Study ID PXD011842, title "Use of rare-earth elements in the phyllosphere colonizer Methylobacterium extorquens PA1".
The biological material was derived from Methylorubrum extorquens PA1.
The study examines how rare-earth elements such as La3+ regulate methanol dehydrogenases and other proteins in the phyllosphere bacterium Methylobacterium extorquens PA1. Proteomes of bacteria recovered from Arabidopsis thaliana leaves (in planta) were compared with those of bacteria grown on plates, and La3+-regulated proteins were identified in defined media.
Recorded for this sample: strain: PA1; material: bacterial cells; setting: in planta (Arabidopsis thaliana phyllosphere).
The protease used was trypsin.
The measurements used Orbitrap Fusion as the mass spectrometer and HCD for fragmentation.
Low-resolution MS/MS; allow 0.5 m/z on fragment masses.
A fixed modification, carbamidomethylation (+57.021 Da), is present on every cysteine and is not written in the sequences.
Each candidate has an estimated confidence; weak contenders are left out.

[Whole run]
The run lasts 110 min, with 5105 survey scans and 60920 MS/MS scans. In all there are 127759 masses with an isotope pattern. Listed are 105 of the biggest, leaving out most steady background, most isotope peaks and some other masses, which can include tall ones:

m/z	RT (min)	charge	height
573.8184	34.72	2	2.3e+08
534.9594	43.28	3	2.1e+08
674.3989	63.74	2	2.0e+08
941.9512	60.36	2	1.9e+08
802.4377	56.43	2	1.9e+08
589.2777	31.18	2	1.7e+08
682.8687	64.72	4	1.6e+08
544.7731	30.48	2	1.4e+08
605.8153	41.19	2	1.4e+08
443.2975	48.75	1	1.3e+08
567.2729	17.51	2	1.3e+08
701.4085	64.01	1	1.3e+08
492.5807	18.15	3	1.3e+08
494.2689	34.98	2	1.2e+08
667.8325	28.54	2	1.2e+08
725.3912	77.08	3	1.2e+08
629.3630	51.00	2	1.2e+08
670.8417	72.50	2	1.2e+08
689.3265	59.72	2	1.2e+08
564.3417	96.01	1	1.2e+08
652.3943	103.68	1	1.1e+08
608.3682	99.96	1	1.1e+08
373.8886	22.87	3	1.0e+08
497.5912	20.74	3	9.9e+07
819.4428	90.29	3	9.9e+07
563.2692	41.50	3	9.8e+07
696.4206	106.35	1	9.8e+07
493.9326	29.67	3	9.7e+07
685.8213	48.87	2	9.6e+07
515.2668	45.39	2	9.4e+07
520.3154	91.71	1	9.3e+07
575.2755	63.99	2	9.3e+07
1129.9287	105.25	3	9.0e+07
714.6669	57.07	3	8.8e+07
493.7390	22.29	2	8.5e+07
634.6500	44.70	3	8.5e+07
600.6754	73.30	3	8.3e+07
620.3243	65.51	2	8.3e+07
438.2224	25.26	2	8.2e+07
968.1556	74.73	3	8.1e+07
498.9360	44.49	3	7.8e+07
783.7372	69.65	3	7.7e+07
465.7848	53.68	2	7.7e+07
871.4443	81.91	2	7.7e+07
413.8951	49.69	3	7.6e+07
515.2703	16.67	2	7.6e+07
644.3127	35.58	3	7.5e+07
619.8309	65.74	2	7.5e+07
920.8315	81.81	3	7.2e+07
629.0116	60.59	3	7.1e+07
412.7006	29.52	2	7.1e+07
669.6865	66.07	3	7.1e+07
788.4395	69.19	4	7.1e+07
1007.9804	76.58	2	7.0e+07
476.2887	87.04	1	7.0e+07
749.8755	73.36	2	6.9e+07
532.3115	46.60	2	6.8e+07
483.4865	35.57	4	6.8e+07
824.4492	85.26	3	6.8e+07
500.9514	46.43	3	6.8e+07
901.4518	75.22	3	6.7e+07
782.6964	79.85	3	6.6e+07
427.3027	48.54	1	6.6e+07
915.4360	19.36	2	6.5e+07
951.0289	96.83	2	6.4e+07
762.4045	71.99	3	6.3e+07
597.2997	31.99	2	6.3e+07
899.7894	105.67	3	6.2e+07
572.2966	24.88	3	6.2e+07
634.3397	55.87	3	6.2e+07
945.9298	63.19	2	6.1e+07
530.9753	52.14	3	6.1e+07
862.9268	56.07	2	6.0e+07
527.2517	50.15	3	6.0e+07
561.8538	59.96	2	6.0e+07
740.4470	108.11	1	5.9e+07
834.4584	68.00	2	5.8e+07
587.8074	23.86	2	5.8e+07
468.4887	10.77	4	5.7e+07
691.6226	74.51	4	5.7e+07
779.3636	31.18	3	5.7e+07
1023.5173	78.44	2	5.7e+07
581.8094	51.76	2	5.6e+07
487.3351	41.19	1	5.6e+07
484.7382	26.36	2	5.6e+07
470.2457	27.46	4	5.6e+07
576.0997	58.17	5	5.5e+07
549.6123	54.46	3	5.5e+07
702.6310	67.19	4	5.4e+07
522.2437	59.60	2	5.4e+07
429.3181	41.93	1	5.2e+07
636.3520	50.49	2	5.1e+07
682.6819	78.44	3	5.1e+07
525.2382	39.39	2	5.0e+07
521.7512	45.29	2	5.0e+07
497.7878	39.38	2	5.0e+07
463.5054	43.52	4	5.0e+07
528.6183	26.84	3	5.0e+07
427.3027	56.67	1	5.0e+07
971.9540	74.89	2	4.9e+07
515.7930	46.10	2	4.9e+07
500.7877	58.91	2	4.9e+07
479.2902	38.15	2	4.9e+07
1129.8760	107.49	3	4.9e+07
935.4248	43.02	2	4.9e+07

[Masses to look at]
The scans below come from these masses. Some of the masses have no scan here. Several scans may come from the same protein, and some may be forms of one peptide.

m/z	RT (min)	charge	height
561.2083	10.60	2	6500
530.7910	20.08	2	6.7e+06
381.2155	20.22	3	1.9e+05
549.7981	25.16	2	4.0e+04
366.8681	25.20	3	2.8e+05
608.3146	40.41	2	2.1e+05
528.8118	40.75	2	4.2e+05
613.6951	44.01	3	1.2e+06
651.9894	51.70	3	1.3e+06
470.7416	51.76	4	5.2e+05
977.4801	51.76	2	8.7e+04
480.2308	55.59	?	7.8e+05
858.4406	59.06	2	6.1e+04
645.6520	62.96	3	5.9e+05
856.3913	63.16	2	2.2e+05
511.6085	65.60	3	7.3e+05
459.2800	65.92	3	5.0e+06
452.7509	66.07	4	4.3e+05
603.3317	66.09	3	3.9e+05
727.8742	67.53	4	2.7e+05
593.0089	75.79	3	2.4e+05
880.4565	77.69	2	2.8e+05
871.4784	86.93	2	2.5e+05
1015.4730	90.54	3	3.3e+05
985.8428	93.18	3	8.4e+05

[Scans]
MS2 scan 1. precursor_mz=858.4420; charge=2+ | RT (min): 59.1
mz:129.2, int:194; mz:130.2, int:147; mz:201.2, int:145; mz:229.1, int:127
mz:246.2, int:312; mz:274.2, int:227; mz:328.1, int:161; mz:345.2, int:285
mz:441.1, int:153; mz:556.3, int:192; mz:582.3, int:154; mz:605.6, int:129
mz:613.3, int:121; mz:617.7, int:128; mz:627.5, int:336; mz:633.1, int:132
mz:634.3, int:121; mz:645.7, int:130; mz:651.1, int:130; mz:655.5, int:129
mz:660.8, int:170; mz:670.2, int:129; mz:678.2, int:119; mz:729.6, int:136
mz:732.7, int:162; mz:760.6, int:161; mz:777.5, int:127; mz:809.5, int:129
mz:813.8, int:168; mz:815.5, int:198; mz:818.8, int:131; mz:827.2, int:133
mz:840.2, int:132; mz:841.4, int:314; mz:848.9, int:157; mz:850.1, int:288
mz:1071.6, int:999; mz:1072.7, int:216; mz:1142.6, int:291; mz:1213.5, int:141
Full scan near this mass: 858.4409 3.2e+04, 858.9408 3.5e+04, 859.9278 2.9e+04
Assignment: CLAGTAAPLTLTDAQGR
Posterior probability: 0.90
Lower-ranked matches: none in contention
Peak assignments: a(2) = 246.2, b(2) = 274.2, b(3)-NH3 = 328.1, b(3) = 345.2, b(6)-H2O = 556.3, b(7)-H2O = 627.5, y(10) = 1071.6, y(10) 13C = 1072.7, y(11) = 1142.6, y(12) = 1213.5

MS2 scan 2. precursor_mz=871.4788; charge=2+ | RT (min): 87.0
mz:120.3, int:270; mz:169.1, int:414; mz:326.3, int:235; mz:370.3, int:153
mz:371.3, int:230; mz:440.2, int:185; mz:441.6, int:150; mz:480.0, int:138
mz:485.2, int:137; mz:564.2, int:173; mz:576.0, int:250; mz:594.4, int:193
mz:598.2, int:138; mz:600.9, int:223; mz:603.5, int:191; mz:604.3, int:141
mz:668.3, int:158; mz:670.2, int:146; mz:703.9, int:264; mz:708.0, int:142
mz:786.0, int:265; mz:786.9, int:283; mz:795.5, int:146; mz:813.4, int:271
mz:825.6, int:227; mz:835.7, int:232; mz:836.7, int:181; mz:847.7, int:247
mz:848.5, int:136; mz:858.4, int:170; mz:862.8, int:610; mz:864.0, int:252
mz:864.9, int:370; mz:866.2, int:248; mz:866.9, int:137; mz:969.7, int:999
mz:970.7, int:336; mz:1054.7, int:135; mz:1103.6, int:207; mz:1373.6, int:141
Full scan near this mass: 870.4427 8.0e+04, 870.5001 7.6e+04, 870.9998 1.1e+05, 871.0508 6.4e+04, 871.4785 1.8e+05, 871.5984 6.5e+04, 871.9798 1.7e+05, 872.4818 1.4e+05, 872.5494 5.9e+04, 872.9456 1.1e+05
Assignment: VAPVENYPDALLATLR
Posterior probability: 0.60
Lower-ranked matches: other - 0.40
Peak assignments: y(3)-H2O = 371.3, y(9)++ = 485.2, y(14)++ = 786.9, p-H2O++ = 862.8, y(9) = 969.7, y(9) 13C = 970.7

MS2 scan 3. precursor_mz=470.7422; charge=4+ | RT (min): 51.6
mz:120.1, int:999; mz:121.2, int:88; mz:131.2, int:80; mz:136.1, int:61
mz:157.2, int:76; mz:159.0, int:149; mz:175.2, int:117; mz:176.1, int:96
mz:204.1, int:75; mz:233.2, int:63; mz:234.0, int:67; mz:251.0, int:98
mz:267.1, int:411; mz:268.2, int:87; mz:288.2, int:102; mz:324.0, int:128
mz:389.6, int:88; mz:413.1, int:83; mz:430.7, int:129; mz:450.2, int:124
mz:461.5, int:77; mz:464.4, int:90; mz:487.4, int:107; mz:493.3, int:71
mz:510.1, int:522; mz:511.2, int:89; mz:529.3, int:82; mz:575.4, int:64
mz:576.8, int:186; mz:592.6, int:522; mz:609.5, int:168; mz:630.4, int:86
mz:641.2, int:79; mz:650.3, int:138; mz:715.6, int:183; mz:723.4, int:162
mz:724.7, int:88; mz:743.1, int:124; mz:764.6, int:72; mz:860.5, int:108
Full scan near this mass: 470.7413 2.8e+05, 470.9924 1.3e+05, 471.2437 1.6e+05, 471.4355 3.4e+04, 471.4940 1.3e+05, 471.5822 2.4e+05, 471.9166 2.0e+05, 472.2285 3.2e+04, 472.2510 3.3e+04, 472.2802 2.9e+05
Assignment: FFTGEDPILHNVPTHR
Posterior probability: 0.99
Lower-ranked matches: none in contention
Peak assignments: F immonium = 120.1, y(1) = 175.2, a(2) = 267.1, y(7)++ = 430.7, y(8)++ = 487.4, y(4)-NH3 = 493.3, y(10)++ = 592.6, y(5) = 609.5, y(11)++ = 650.3, y(6) = 723.4, y(13)++ = 743.1, y(7) = 860.5

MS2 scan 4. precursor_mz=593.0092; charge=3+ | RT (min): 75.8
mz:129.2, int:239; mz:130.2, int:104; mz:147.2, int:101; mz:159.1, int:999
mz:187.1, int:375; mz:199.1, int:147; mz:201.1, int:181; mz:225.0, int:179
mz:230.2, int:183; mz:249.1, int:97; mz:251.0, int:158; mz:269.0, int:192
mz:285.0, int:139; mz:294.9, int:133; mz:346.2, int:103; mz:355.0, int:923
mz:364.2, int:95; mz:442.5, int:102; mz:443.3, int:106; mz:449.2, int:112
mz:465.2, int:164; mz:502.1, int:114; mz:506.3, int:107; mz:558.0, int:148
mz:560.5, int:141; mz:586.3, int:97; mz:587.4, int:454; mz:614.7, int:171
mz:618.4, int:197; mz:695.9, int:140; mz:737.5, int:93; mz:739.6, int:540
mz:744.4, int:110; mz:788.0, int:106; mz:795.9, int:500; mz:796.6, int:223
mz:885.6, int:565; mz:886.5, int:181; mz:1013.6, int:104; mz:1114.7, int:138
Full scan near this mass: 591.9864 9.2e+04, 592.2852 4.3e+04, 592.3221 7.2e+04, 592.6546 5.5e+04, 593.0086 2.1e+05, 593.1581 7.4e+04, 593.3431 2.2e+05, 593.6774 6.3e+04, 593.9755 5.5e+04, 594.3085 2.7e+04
Assignment: SVLSYLTKPLTDQIAK
Posterior probability: 0.99
Lower-ranked matches: none in contention
Peak assignments: y(1)-H2O = 129.2, y(1) = 147.2, a(2) = 159.1, b(2) = 187.1, y(2)-NH3 = 201.1, y(4)++ = 230.2, y(8)++ = 443.3, y(10)++ = 558.0, p-H2O+++ = 587.4, y(11)++ = 614.7, y(12)++ = 695.9, y(13)++ = 739.6, y(14)++ = 795.9, y(8) = 885.6, y(8) 13C = 886.5, y(9) = 1013.6, y(10) = 1114.7

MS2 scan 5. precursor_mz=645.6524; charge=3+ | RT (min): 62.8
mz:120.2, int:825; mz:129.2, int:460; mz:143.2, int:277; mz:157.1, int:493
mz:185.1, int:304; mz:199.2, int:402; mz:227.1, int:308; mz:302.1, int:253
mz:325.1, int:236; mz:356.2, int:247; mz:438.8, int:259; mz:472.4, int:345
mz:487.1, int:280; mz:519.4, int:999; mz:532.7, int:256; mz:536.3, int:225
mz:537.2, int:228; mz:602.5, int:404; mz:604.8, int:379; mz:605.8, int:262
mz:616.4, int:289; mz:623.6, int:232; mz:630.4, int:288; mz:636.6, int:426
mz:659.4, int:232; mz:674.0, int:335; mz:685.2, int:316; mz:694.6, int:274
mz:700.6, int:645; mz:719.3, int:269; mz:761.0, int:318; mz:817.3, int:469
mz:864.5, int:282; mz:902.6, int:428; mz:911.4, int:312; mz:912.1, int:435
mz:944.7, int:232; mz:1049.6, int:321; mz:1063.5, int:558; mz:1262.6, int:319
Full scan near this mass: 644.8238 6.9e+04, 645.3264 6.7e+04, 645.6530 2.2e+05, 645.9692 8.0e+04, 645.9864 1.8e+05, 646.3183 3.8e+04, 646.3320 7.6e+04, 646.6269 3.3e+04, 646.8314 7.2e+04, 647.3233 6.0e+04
Assignment: LGFAFHVNGQDTEPGFAK
Posterior probability: 0.90
Lower-ranked matches: none in contention
Peak assignments: F immonium = 120.2, y(1)-H2O = 129.2, a(2) = 143.2, y(6)++ = 325.1, b(9)++ = 472.4, y(5) = 519.4, b(5) or b(10)++ = 536.3, y(6)-H2O = 630.4, y(13)++ = 700.6, y(8) = 864.5, y(17)++ = 911.4, y(10) = 1049.6, y(12) = 1262.6

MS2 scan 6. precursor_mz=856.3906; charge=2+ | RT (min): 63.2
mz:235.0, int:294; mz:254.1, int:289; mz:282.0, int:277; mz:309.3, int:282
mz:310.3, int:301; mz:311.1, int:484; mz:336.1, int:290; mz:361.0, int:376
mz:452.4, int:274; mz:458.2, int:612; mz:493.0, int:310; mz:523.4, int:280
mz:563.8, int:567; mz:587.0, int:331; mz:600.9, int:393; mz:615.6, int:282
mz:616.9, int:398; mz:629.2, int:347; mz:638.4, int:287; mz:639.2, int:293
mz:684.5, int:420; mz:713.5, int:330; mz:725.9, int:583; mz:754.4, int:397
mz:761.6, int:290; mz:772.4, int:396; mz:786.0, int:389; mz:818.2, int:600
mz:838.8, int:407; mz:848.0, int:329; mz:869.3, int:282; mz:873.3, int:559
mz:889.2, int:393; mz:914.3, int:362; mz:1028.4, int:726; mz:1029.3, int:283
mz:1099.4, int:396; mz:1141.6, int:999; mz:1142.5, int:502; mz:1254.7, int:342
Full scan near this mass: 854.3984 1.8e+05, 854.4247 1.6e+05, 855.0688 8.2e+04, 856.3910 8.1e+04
Assignment: FGGPVILNCDYDGER
Posterior probability: 0.99
Lower-ranked matches: none in contention
Peak assignments: y(3) = 361.0, b(5) = 458.2, y(5) = 639.2, b(7) = 684.5, y(12)++ = 725.9, y(6) = 754.4, y(7) = 914.3, y(8) = 1028.4, y(8) 13C = 1029.3, y(9) = 1141.6, y(9) 13C = 1142.5, y(10) = 1254.7

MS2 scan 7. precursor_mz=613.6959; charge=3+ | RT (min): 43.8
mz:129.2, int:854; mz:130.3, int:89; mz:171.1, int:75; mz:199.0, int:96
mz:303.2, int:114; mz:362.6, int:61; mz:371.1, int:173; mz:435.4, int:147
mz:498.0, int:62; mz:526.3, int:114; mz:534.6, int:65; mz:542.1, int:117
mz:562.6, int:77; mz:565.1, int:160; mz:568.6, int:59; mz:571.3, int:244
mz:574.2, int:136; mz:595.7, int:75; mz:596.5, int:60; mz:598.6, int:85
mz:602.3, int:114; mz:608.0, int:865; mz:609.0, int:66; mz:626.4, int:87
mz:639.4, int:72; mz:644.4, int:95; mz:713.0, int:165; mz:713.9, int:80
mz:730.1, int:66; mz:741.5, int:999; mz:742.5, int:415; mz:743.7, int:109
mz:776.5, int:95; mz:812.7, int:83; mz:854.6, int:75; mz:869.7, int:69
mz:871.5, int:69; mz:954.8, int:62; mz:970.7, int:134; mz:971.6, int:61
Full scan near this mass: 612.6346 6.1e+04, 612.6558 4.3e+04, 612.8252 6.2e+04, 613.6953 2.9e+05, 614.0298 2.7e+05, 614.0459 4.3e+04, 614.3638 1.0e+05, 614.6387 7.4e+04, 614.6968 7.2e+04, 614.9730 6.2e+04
Assignment: unidentified

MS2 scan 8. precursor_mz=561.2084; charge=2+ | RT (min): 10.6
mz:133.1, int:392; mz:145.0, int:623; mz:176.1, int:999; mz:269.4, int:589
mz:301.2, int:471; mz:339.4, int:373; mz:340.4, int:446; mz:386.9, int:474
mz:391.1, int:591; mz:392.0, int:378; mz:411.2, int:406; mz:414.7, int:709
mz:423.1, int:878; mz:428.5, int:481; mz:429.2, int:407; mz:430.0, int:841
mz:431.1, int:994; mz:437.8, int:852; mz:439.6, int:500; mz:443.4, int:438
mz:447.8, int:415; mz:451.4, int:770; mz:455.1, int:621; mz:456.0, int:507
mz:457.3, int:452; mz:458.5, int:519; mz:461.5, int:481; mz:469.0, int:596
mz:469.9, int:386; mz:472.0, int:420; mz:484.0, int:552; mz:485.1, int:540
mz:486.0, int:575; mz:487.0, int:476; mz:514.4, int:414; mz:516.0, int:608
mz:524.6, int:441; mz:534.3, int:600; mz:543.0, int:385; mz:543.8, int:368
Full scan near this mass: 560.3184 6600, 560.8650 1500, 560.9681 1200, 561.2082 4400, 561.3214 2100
Assignment: not identified

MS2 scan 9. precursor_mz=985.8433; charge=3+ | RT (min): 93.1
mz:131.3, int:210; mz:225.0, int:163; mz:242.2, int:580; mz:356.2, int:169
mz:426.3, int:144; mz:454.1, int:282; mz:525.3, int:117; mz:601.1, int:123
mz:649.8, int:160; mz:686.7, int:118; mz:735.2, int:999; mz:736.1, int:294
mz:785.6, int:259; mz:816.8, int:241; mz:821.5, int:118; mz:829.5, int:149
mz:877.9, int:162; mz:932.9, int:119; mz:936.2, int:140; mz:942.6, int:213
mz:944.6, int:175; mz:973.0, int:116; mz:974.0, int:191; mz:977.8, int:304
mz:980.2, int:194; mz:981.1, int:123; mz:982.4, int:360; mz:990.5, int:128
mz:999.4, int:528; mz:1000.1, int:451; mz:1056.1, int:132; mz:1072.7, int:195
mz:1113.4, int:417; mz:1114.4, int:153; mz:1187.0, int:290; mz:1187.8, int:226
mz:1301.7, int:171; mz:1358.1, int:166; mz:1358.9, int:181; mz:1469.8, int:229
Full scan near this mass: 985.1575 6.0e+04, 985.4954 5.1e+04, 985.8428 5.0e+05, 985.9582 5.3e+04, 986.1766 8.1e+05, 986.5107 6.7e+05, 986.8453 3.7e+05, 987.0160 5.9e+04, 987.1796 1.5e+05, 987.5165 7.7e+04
Assignment: IQNDLFDLGADLATPPSDKPLGYEPLR
Posterior probability: 0.90
Lower-ranked matches: none in contention
Peak assignments: b(2) = 242.2, b(3) = 356.2, y(12)++ = 686.7, y(13)++ = 735.2, y(14)++ = 785.6, y(16)++ = 877.9, b(8)-NH3 or b(18)++ = 942.6, y(8) = 944.6, p-H2O+++ = 980.2, y(19)++ = 999.4, y(9) = 1072.7, y(21)++ = 1113.4, y(22)++ = 1187.0, y(25)++ = 1358.1, b(14)-H2O = 1469.8

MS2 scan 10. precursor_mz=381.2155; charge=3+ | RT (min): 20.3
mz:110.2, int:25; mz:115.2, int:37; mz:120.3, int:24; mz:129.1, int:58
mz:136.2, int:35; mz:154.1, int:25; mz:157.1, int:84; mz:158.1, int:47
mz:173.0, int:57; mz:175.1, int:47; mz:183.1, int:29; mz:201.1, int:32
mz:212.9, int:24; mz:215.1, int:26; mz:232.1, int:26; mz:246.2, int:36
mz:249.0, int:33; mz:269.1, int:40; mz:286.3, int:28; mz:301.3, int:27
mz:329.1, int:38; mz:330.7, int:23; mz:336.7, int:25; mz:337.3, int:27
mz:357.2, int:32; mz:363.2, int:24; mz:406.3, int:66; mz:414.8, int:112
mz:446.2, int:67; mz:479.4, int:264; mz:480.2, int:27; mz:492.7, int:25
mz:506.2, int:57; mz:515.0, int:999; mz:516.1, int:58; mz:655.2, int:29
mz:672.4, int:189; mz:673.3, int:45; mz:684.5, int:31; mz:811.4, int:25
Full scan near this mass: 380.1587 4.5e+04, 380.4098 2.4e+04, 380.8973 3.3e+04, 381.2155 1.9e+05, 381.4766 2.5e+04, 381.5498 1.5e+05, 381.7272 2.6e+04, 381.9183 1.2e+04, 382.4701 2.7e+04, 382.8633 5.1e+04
Assignment: IAERPETLGR
Posterior probability: 0.99
Lower-ranked matches: none in contention
Peak assignments: a(2) or y(1)-H2O = 157.1, y(1) = 175.1, y(2) = 232.1, y(6)++ = 336.7, y(7)++ = 414.8, y(4) = 446.2, y(8)++ = 479.4, y(9)++ = 515.0, y(6) = 672.4, y(6) 13C = 673.3

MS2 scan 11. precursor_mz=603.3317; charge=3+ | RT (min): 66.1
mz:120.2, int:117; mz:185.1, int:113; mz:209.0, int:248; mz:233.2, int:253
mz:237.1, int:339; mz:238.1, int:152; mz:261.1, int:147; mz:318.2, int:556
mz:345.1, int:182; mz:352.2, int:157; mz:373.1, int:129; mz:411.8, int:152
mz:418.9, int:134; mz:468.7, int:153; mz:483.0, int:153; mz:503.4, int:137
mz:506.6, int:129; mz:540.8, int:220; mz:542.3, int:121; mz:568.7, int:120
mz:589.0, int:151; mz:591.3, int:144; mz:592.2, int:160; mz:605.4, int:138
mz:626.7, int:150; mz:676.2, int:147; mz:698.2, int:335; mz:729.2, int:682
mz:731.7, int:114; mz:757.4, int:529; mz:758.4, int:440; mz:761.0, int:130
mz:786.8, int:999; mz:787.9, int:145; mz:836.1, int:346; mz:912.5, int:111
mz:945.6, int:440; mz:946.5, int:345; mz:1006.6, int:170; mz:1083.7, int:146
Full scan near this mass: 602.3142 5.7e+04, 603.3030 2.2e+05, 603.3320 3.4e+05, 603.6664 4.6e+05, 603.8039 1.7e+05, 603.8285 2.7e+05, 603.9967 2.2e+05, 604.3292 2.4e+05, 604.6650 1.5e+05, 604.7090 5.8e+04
Assignment: HVDLRPFVLAGADEIR
Posterior probability: 0.98
Lower-ranked matches: none in contention
Peak assignments: F immonium = 120.2, a(2) or y(3)++ = 209.0, b(4)++ = 233.2, b(2) = 237.1, b(3) = 352.2, b(8)++ = 483.0, y(13)++ = 729.2, b(14)++ = 761.0, y(14)++ = 786.8, y(15)++ = 836.1

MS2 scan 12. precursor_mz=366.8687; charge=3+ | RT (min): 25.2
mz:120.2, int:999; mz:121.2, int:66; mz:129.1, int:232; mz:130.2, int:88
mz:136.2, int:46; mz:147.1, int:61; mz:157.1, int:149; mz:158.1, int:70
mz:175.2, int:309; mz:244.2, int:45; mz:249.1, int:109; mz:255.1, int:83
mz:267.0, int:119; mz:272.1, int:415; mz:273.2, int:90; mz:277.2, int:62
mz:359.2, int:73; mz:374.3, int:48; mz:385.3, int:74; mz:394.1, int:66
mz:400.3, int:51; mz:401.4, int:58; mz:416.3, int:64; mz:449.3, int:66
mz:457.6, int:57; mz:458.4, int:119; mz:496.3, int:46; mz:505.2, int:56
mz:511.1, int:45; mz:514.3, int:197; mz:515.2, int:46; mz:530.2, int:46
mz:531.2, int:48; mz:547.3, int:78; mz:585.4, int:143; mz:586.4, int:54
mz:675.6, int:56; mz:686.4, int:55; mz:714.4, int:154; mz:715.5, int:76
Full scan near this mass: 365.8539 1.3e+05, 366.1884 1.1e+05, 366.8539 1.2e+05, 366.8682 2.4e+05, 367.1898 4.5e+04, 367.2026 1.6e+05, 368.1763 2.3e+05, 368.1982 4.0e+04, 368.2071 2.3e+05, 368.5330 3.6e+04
Assignment: ALREDEIPR
Posterior probability: 0.99
Lower-ranked matches: none in contention
Peak assignments: y(1)-H2O or a(2) = 157.1, y(1) = 175.2, y(4)-NH3++ or y(4)-H2O++ = 249.1, y(2) = 272.1, y(3) = 385.3, y(4)-H2O = 496.3, y(4) or y(8)++ = 514.3, b(5) = 585.4, b(5) 13C = 586.4, b(6) = 714.4, b(6) 13C = 715.5

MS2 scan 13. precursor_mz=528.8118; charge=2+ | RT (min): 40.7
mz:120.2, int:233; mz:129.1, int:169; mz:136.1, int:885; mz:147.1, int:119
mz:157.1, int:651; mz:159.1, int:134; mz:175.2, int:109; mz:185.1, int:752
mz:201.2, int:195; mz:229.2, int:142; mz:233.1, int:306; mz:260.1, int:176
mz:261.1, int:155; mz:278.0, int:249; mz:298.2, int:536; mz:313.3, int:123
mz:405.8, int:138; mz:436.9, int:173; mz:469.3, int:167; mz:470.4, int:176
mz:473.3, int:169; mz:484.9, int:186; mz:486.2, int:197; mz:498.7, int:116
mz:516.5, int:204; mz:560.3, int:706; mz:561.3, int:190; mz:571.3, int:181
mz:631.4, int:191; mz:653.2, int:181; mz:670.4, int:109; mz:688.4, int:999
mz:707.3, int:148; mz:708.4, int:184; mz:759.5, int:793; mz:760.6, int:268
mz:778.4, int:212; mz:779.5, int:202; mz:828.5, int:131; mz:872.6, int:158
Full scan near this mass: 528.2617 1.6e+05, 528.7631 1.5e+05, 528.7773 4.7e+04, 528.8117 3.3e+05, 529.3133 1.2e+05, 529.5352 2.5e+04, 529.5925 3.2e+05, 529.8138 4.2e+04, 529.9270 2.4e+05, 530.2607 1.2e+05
Assignment: ALLAGASGQLR
Posterior probability: 0.99
Lower-ranked matches: none in contention
Peak assignments: a(2) = 157.1, y(1) = 175.2, b(2) = 185.1, b(3) = 298.2, y(9)++ = 436.9, a(6) = 469.3, y(4) = 473.3, y(5) = 560.3, y(5) 13C = 561.3, y(6) = 631.4, y(7)-H2O = 670.4, y(7) = 688.4, y(8) = 759.5, y(8) 13C = 760.6, y(9) = 872.6

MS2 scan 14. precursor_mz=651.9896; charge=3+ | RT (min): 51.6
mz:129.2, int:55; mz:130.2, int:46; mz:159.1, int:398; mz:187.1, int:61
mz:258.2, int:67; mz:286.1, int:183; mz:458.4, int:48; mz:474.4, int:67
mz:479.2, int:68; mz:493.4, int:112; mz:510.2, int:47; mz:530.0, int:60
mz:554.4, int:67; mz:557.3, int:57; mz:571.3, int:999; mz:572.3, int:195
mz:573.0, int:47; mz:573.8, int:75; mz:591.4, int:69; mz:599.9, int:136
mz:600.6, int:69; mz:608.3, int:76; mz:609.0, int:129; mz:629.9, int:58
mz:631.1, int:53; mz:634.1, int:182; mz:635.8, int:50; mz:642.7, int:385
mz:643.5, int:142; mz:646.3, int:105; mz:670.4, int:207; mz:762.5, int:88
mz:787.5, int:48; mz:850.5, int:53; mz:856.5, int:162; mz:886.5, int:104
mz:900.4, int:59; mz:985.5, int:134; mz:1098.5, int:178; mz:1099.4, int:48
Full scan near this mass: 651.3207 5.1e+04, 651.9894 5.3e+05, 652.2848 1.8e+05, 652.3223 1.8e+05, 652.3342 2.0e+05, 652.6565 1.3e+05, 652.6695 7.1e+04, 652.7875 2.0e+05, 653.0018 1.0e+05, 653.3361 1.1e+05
Assignment: AANRDGADDVLWVPGQNR
Posterior probability: 0.90
Lower-ranked matches: none in contention
Peak assignments: W immonium = 159.1, y(5)++ = 286.1, y(4) = 474.4, b(10)++ = 493.4, y(5)-NH3 = 554.4, y(5) = 571.3, y(5) 13C = 572.3, b(12)-H2O++ = 634.1, b(12)++ = 642.7, p-H2O+++ = 646.3, y(6) = 670.4, y(14)-H2O++ = 762.5, y(7) = 856.5, b(9) = 886.5, b(10) = 985.5, b(11) = 1098.5, b(11) 13C = 1099.4

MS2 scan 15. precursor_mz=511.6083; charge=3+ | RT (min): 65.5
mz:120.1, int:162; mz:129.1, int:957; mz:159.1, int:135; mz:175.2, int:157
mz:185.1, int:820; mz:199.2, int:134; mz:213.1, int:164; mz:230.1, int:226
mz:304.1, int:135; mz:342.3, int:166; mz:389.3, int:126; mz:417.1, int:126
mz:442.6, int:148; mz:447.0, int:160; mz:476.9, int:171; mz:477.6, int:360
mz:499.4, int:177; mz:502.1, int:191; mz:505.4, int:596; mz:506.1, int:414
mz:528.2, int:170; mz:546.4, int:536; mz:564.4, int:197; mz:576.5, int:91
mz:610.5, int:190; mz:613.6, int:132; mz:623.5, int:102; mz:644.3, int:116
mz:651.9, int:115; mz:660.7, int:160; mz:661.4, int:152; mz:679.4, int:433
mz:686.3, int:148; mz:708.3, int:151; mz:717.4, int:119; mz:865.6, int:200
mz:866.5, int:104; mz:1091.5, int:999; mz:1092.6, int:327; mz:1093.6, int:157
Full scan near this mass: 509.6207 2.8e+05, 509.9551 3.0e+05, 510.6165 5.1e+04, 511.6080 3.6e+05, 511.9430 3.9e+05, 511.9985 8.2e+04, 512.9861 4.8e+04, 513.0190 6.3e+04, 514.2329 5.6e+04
Assignment: VLTKPEWDFLER
Posterior probability: 0.99
Lower-ranked matches: none in contention
Peak assignments: F immonium = 120.1, W immonium = 159.1, y(1) = 175.2, a(2) = 185.1, y(2) = 304.1, y(8)++ = 546.4, y(4) = 564.4, y(9)++ = 610.5, y(10)-H2O++ = 651.9, y(5) = 679.4, y(11)++ = 717.4, y(6) = 865.6, y(6) 13C = 866.5, y(8) = 1091.5, y(8) 13C = 1092.6

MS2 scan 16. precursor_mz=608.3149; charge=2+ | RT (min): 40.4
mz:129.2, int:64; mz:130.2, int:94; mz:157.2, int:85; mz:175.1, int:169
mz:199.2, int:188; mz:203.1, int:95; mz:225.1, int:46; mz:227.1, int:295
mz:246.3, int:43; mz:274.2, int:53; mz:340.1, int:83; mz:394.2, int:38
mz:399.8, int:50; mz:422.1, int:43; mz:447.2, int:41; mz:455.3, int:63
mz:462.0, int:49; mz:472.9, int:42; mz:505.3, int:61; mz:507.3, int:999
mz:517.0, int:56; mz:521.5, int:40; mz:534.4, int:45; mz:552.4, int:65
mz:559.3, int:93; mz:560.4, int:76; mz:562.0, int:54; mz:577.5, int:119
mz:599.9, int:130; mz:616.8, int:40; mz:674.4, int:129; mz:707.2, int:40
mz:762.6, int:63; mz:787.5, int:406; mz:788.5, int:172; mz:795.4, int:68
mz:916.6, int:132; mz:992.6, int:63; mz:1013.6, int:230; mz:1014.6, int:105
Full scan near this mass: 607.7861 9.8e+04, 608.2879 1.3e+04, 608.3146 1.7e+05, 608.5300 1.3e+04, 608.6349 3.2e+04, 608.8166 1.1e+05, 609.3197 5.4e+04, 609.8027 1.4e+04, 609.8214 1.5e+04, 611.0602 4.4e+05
Assignment: TTPEIDGEVVR
Posterior probability: 0.99
Lower-ranked matches: none in contention
Peak assignments: y(1)-H2O = 157.2, a(2) or y(1) = 175.1, b(2) = 203.1, y(2) = 274.2, y(7)++ = 394.2, y(9)++ = 507.3, y(5) = 559.3, y(6) = 674.4, y(7) = 787.5, y(7) 13C = 788.5, y(8) = 916.6, y(9) = 1013.6, y(9) 13C = 1014.6

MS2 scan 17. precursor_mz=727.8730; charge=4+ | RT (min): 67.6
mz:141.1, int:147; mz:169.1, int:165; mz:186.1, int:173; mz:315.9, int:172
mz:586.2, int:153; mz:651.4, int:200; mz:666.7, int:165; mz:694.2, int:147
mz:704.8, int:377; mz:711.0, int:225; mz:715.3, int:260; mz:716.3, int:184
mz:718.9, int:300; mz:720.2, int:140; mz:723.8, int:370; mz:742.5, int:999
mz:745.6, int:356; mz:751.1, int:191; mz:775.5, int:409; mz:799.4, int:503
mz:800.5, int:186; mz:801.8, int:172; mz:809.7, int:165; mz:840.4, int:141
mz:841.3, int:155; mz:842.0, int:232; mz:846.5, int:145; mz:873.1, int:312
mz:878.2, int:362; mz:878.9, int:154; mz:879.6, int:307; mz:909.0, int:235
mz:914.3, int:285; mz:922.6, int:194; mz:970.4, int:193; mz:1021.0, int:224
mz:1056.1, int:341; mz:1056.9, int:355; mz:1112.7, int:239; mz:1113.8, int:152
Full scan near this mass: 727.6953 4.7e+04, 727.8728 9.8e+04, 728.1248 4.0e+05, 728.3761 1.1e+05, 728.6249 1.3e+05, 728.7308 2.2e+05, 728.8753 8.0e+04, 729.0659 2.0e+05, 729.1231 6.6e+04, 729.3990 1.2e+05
Assignment: ANSNQAVLATLAHQGAGMDIVSEGELRR
Posterior probability: 0.90
Lower-ranked matches: none in contention
Peak assignments: b(2)-NH3 = 169.1, b(2) = 186.1, y(5)++ = 315.9, b(6) = 586.2, y(20)+++ = 704.8, p-H2O++++ = 723.8, y(21)+++ or y(6)-NH3 = 742.5, y(14)++ = 745.6, y(22)+++ = 775.5, y(15)++ = 809.7, y(7) = 846.5, y(16)++ = 878.2, y(25)+++ = 879.6, b(10) = 970.4, y(19)++ = 1021.0, y(20)++ = 1056.1, y(21)++ = 1112.7

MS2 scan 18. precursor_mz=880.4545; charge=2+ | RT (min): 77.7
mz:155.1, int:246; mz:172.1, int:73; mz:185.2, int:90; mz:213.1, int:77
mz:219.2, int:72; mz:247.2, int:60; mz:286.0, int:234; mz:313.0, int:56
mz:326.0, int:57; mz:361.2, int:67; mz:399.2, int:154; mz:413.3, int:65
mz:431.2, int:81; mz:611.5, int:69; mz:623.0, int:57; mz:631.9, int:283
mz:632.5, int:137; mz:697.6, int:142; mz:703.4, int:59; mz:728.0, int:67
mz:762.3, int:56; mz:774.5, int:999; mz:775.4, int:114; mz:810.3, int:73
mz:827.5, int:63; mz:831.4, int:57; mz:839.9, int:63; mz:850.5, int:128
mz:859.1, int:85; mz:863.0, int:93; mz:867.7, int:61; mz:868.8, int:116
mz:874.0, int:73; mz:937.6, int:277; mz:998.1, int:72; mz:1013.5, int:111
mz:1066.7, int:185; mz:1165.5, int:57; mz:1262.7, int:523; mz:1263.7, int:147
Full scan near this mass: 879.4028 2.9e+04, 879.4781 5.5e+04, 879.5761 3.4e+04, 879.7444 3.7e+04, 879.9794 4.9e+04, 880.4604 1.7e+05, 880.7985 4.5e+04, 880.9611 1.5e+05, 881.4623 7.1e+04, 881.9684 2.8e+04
Assignment: LVPGMPVESFTQIGER
Posterior probability: 0.99
Lower-ranked matches: none in contention
Peak assignments: a(2) = 185.2, b(2) = 213.1, y(3) = 361.2, y(11)-H2O++ = 623.0, y(11)++ = 631.9, y(12)++ = 697.6, y(6) = 703.4, y(14)++ = 774.5, y(7) = 850.5, y(8) = 937.6, y(9) = 1066.7, y(10) = 1165.5, y(11) = 1262.7, y(11) 13C = 1263.7

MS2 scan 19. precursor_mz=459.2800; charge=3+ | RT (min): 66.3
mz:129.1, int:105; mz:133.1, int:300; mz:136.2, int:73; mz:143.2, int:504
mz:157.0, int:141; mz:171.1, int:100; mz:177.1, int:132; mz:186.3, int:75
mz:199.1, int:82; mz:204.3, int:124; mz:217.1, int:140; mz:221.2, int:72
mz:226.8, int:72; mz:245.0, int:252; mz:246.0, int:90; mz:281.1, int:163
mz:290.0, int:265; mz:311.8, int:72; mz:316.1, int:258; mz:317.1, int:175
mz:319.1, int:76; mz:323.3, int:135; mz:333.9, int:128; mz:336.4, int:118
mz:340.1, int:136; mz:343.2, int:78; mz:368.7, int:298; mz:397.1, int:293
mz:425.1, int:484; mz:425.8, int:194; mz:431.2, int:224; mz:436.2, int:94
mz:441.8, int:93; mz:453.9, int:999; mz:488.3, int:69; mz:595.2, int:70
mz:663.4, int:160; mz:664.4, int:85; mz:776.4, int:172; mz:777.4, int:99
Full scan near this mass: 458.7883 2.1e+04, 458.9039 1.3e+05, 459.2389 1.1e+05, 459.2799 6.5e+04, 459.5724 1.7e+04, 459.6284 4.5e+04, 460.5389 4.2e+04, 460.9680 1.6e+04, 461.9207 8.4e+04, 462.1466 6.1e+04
Assignment: not identified

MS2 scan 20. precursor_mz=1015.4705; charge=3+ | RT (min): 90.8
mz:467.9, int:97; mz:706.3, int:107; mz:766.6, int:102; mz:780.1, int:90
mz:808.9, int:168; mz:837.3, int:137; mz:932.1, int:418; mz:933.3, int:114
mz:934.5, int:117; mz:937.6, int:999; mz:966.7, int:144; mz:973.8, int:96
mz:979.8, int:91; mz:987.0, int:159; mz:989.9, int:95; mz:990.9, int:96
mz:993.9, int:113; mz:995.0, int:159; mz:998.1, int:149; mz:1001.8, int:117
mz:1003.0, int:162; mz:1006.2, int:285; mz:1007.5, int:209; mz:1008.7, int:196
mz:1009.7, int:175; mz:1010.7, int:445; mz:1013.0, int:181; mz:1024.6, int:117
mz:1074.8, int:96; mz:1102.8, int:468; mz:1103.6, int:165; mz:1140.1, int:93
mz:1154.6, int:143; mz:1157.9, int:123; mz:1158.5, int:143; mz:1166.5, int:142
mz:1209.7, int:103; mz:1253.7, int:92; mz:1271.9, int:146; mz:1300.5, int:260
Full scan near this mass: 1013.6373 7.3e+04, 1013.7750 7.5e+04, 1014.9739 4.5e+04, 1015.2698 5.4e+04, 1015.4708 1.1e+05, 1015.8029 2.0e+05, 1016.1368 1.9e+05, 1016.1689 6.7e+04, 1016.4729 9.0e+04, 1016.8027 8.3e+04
Assignment: FSPNGPIQGVDDSNPHEVFGLAAEMMER
Posterior probability: 0.90
Lower-ranked matches: none in contention
Peak assignments: y(6) = 766.6, y(14)++ = 808.9, y(7) = 837.3, y(9) = 1007.5, b(19)-H2O++ = 1010.7, y(18)++ = 1024.6, y(20)++ = 1102.8, b(22)++ = 1140.1, y(10) = 1154.6, y(21)++ or b(23)-H2O++ = 1166.5, b(12)-H2O = 1209.7, y(11) = 1253.7, y(23)++ = 1271.9, y(24)++ = 1300.5

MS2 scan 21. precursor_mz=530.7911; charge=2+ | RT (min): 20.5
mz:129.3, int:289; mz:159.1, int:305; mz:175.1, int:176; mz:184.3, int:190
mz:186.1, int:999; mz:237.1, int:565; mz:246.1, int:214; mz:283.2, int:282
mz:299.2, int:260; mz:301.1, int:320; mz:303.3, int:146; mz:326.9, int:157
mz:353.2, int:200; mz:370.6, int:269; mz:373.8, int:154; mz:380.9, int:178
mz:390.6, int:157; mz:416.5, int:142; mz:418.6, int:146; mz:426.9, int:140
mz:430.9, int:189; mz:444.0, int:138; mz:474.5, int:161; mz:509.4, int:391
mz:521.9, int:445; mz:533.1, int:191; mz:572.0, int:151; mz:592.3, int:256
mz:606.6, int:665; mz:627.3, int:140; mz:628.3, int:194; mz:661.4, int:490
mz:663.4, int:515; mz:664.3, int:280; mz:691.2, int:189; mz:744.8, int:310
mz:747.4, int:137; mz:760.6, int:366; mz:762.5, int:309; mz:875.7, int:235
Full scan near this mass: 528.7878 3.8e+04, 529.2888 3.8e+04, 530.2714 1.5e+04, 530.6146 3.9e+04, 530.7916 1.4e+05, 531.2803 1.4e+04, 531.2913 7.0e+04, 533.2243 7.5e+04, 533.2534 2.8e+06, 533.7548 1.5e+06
Assignment: GQLVASTASAR
Posterior probability: 0.99
Lower-ranked matches: none in contention
Peak assignments: y(1) = 175.1, b(2) = 186.1, y(2) = 246.1, b(3) = 299.2, p-H2O++ = 521.9, y(6) = 592.3, y(7) = 663.4, y(7) 13C = 664.3, y(8) = 762.5

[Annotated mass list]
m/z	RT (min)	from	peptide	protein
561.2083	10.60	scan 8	no label	-
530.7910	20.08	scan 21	GQLVASTASAR	Membrane fusion protein (MFP) family protein (A0A1S1P756)
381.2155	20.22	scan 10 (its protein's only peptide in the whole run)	IAERPETLGR	DUF1674 domain-containing protein (A0A1P8QL92) (rests on one peptide)
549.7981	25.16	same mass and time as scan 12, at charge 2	ALREDEIPR	Alkene reductase (A0A2N9AT55)
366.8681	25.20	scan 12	ALREDEIPR	Alkene reductase (A0A2N9AT55)
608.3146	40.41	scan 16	TTPEIDGEVVR	Membrane fusion protein (MFP) family protein (A0A1S1P756)
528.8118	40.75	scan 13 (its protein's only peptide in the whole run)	ALLAGASGQLR	Xanthine dehydrogenase (A0A1S1NYJ1) (rests on one peptide)
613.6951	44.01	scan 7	no label	-
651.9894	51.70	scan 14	AANRDGADDVLWVPGQNR	meaD
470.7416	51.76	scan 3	FFTGEDPILHNVPTHR	Circularly permuted type 2 ATP-grasp protein (A0A1S1P613)
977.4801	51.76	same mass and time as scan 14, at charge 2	AANRDGADDVLWVPGQNR	meaD
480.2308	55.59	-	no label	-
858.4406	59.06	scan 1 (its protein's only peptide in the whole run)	CLAGTAAPLTLTDAQGR	Response regulator (A0AAX3WAL0) (rests on one peptide)
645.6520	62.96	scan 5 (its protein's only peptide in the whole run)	LGFAFHVNGQDTEPGFAK	DUF3828 domain-containing protein (A0A1S1P1J8) (rests on one peptide)
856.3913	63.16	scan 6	FGGPVILNCDYDGER	Alkene reductase (A0A2N9AT55)
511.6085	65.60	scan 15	VLTKPEWDFLER	Circularly permuted type 2 ATP-grasp protein (A0A1S1P613)
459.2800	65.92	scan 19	no label	-
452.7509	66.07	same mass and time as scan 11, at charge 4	HVDLRPFVLAGADEIR	Circularly permuted type 2 ATP-grasp protein (A0A1S1P613)
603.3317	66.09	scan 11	HVDLRPFVLAGADEIR	Circularly permuted type 2 ATP-grasp protein (A0A1S1P613)
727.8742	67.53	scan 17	ANSNQAVLATLAHQGAGMDIVSEGELRR	lysA
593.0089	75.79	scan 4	SVLSYLTKPLTDQIAK	Membrane fusion protein (MFP) family protein (A0A1S1P756)
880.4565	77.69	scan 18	LVPGMPVESFTQIGER	Membrane fusion protein (MFP) family protein (A0A1S1P756)
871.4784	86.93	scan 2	VAPVENYPDALLATLR (uncertain)	Circularly permuted type 2 ATP-grasp protein (A0A1S1P613), if the peptide is right
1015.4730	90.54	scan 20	FSPNGPIQGVDDSNPHEVFGLAAEMMER	Alkene reductase (A0A2N9AT55)
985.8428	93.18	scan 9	IQNDLFDLGADLATPPSDKPLGYEPLR	meaD

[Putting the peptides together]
- Scans 3, 11 and 15: 3 peptides of Circularly permuted type 2 ATP-grasp protein (BK022_10335, A0A1S1P613, Methylorubrum extorquens). These scans cover residues 80-91, 337-352 and 430-445 of its 479 residues. Scan 2 may belong here too.
- Scans 4, 16, 18 and 21: 4 peptides of Membrane fusion protein (MFP) family protein (BK022_07925, A0A1S1P756, Methylorubrum extorquens). These scans cover residues 242-252, 370-380 and 415-446 of its 451 residues.
- Scans 6, 12 and 20: 3 peptides of Alkene reductase (KEC54_11700, A0A2N9AT55, Methylorubrum extorquens). These scans cover residues 142-150, 226-253 and 286-300 of its 362 residues.
- Scans 9 and 14: 2 peptides of Corrinoid adenosyltransferase (meaD, Q6TRS3, Methylorubrum extorquens). These scans cover residues 63-89 and 173-190 of its 190 residues.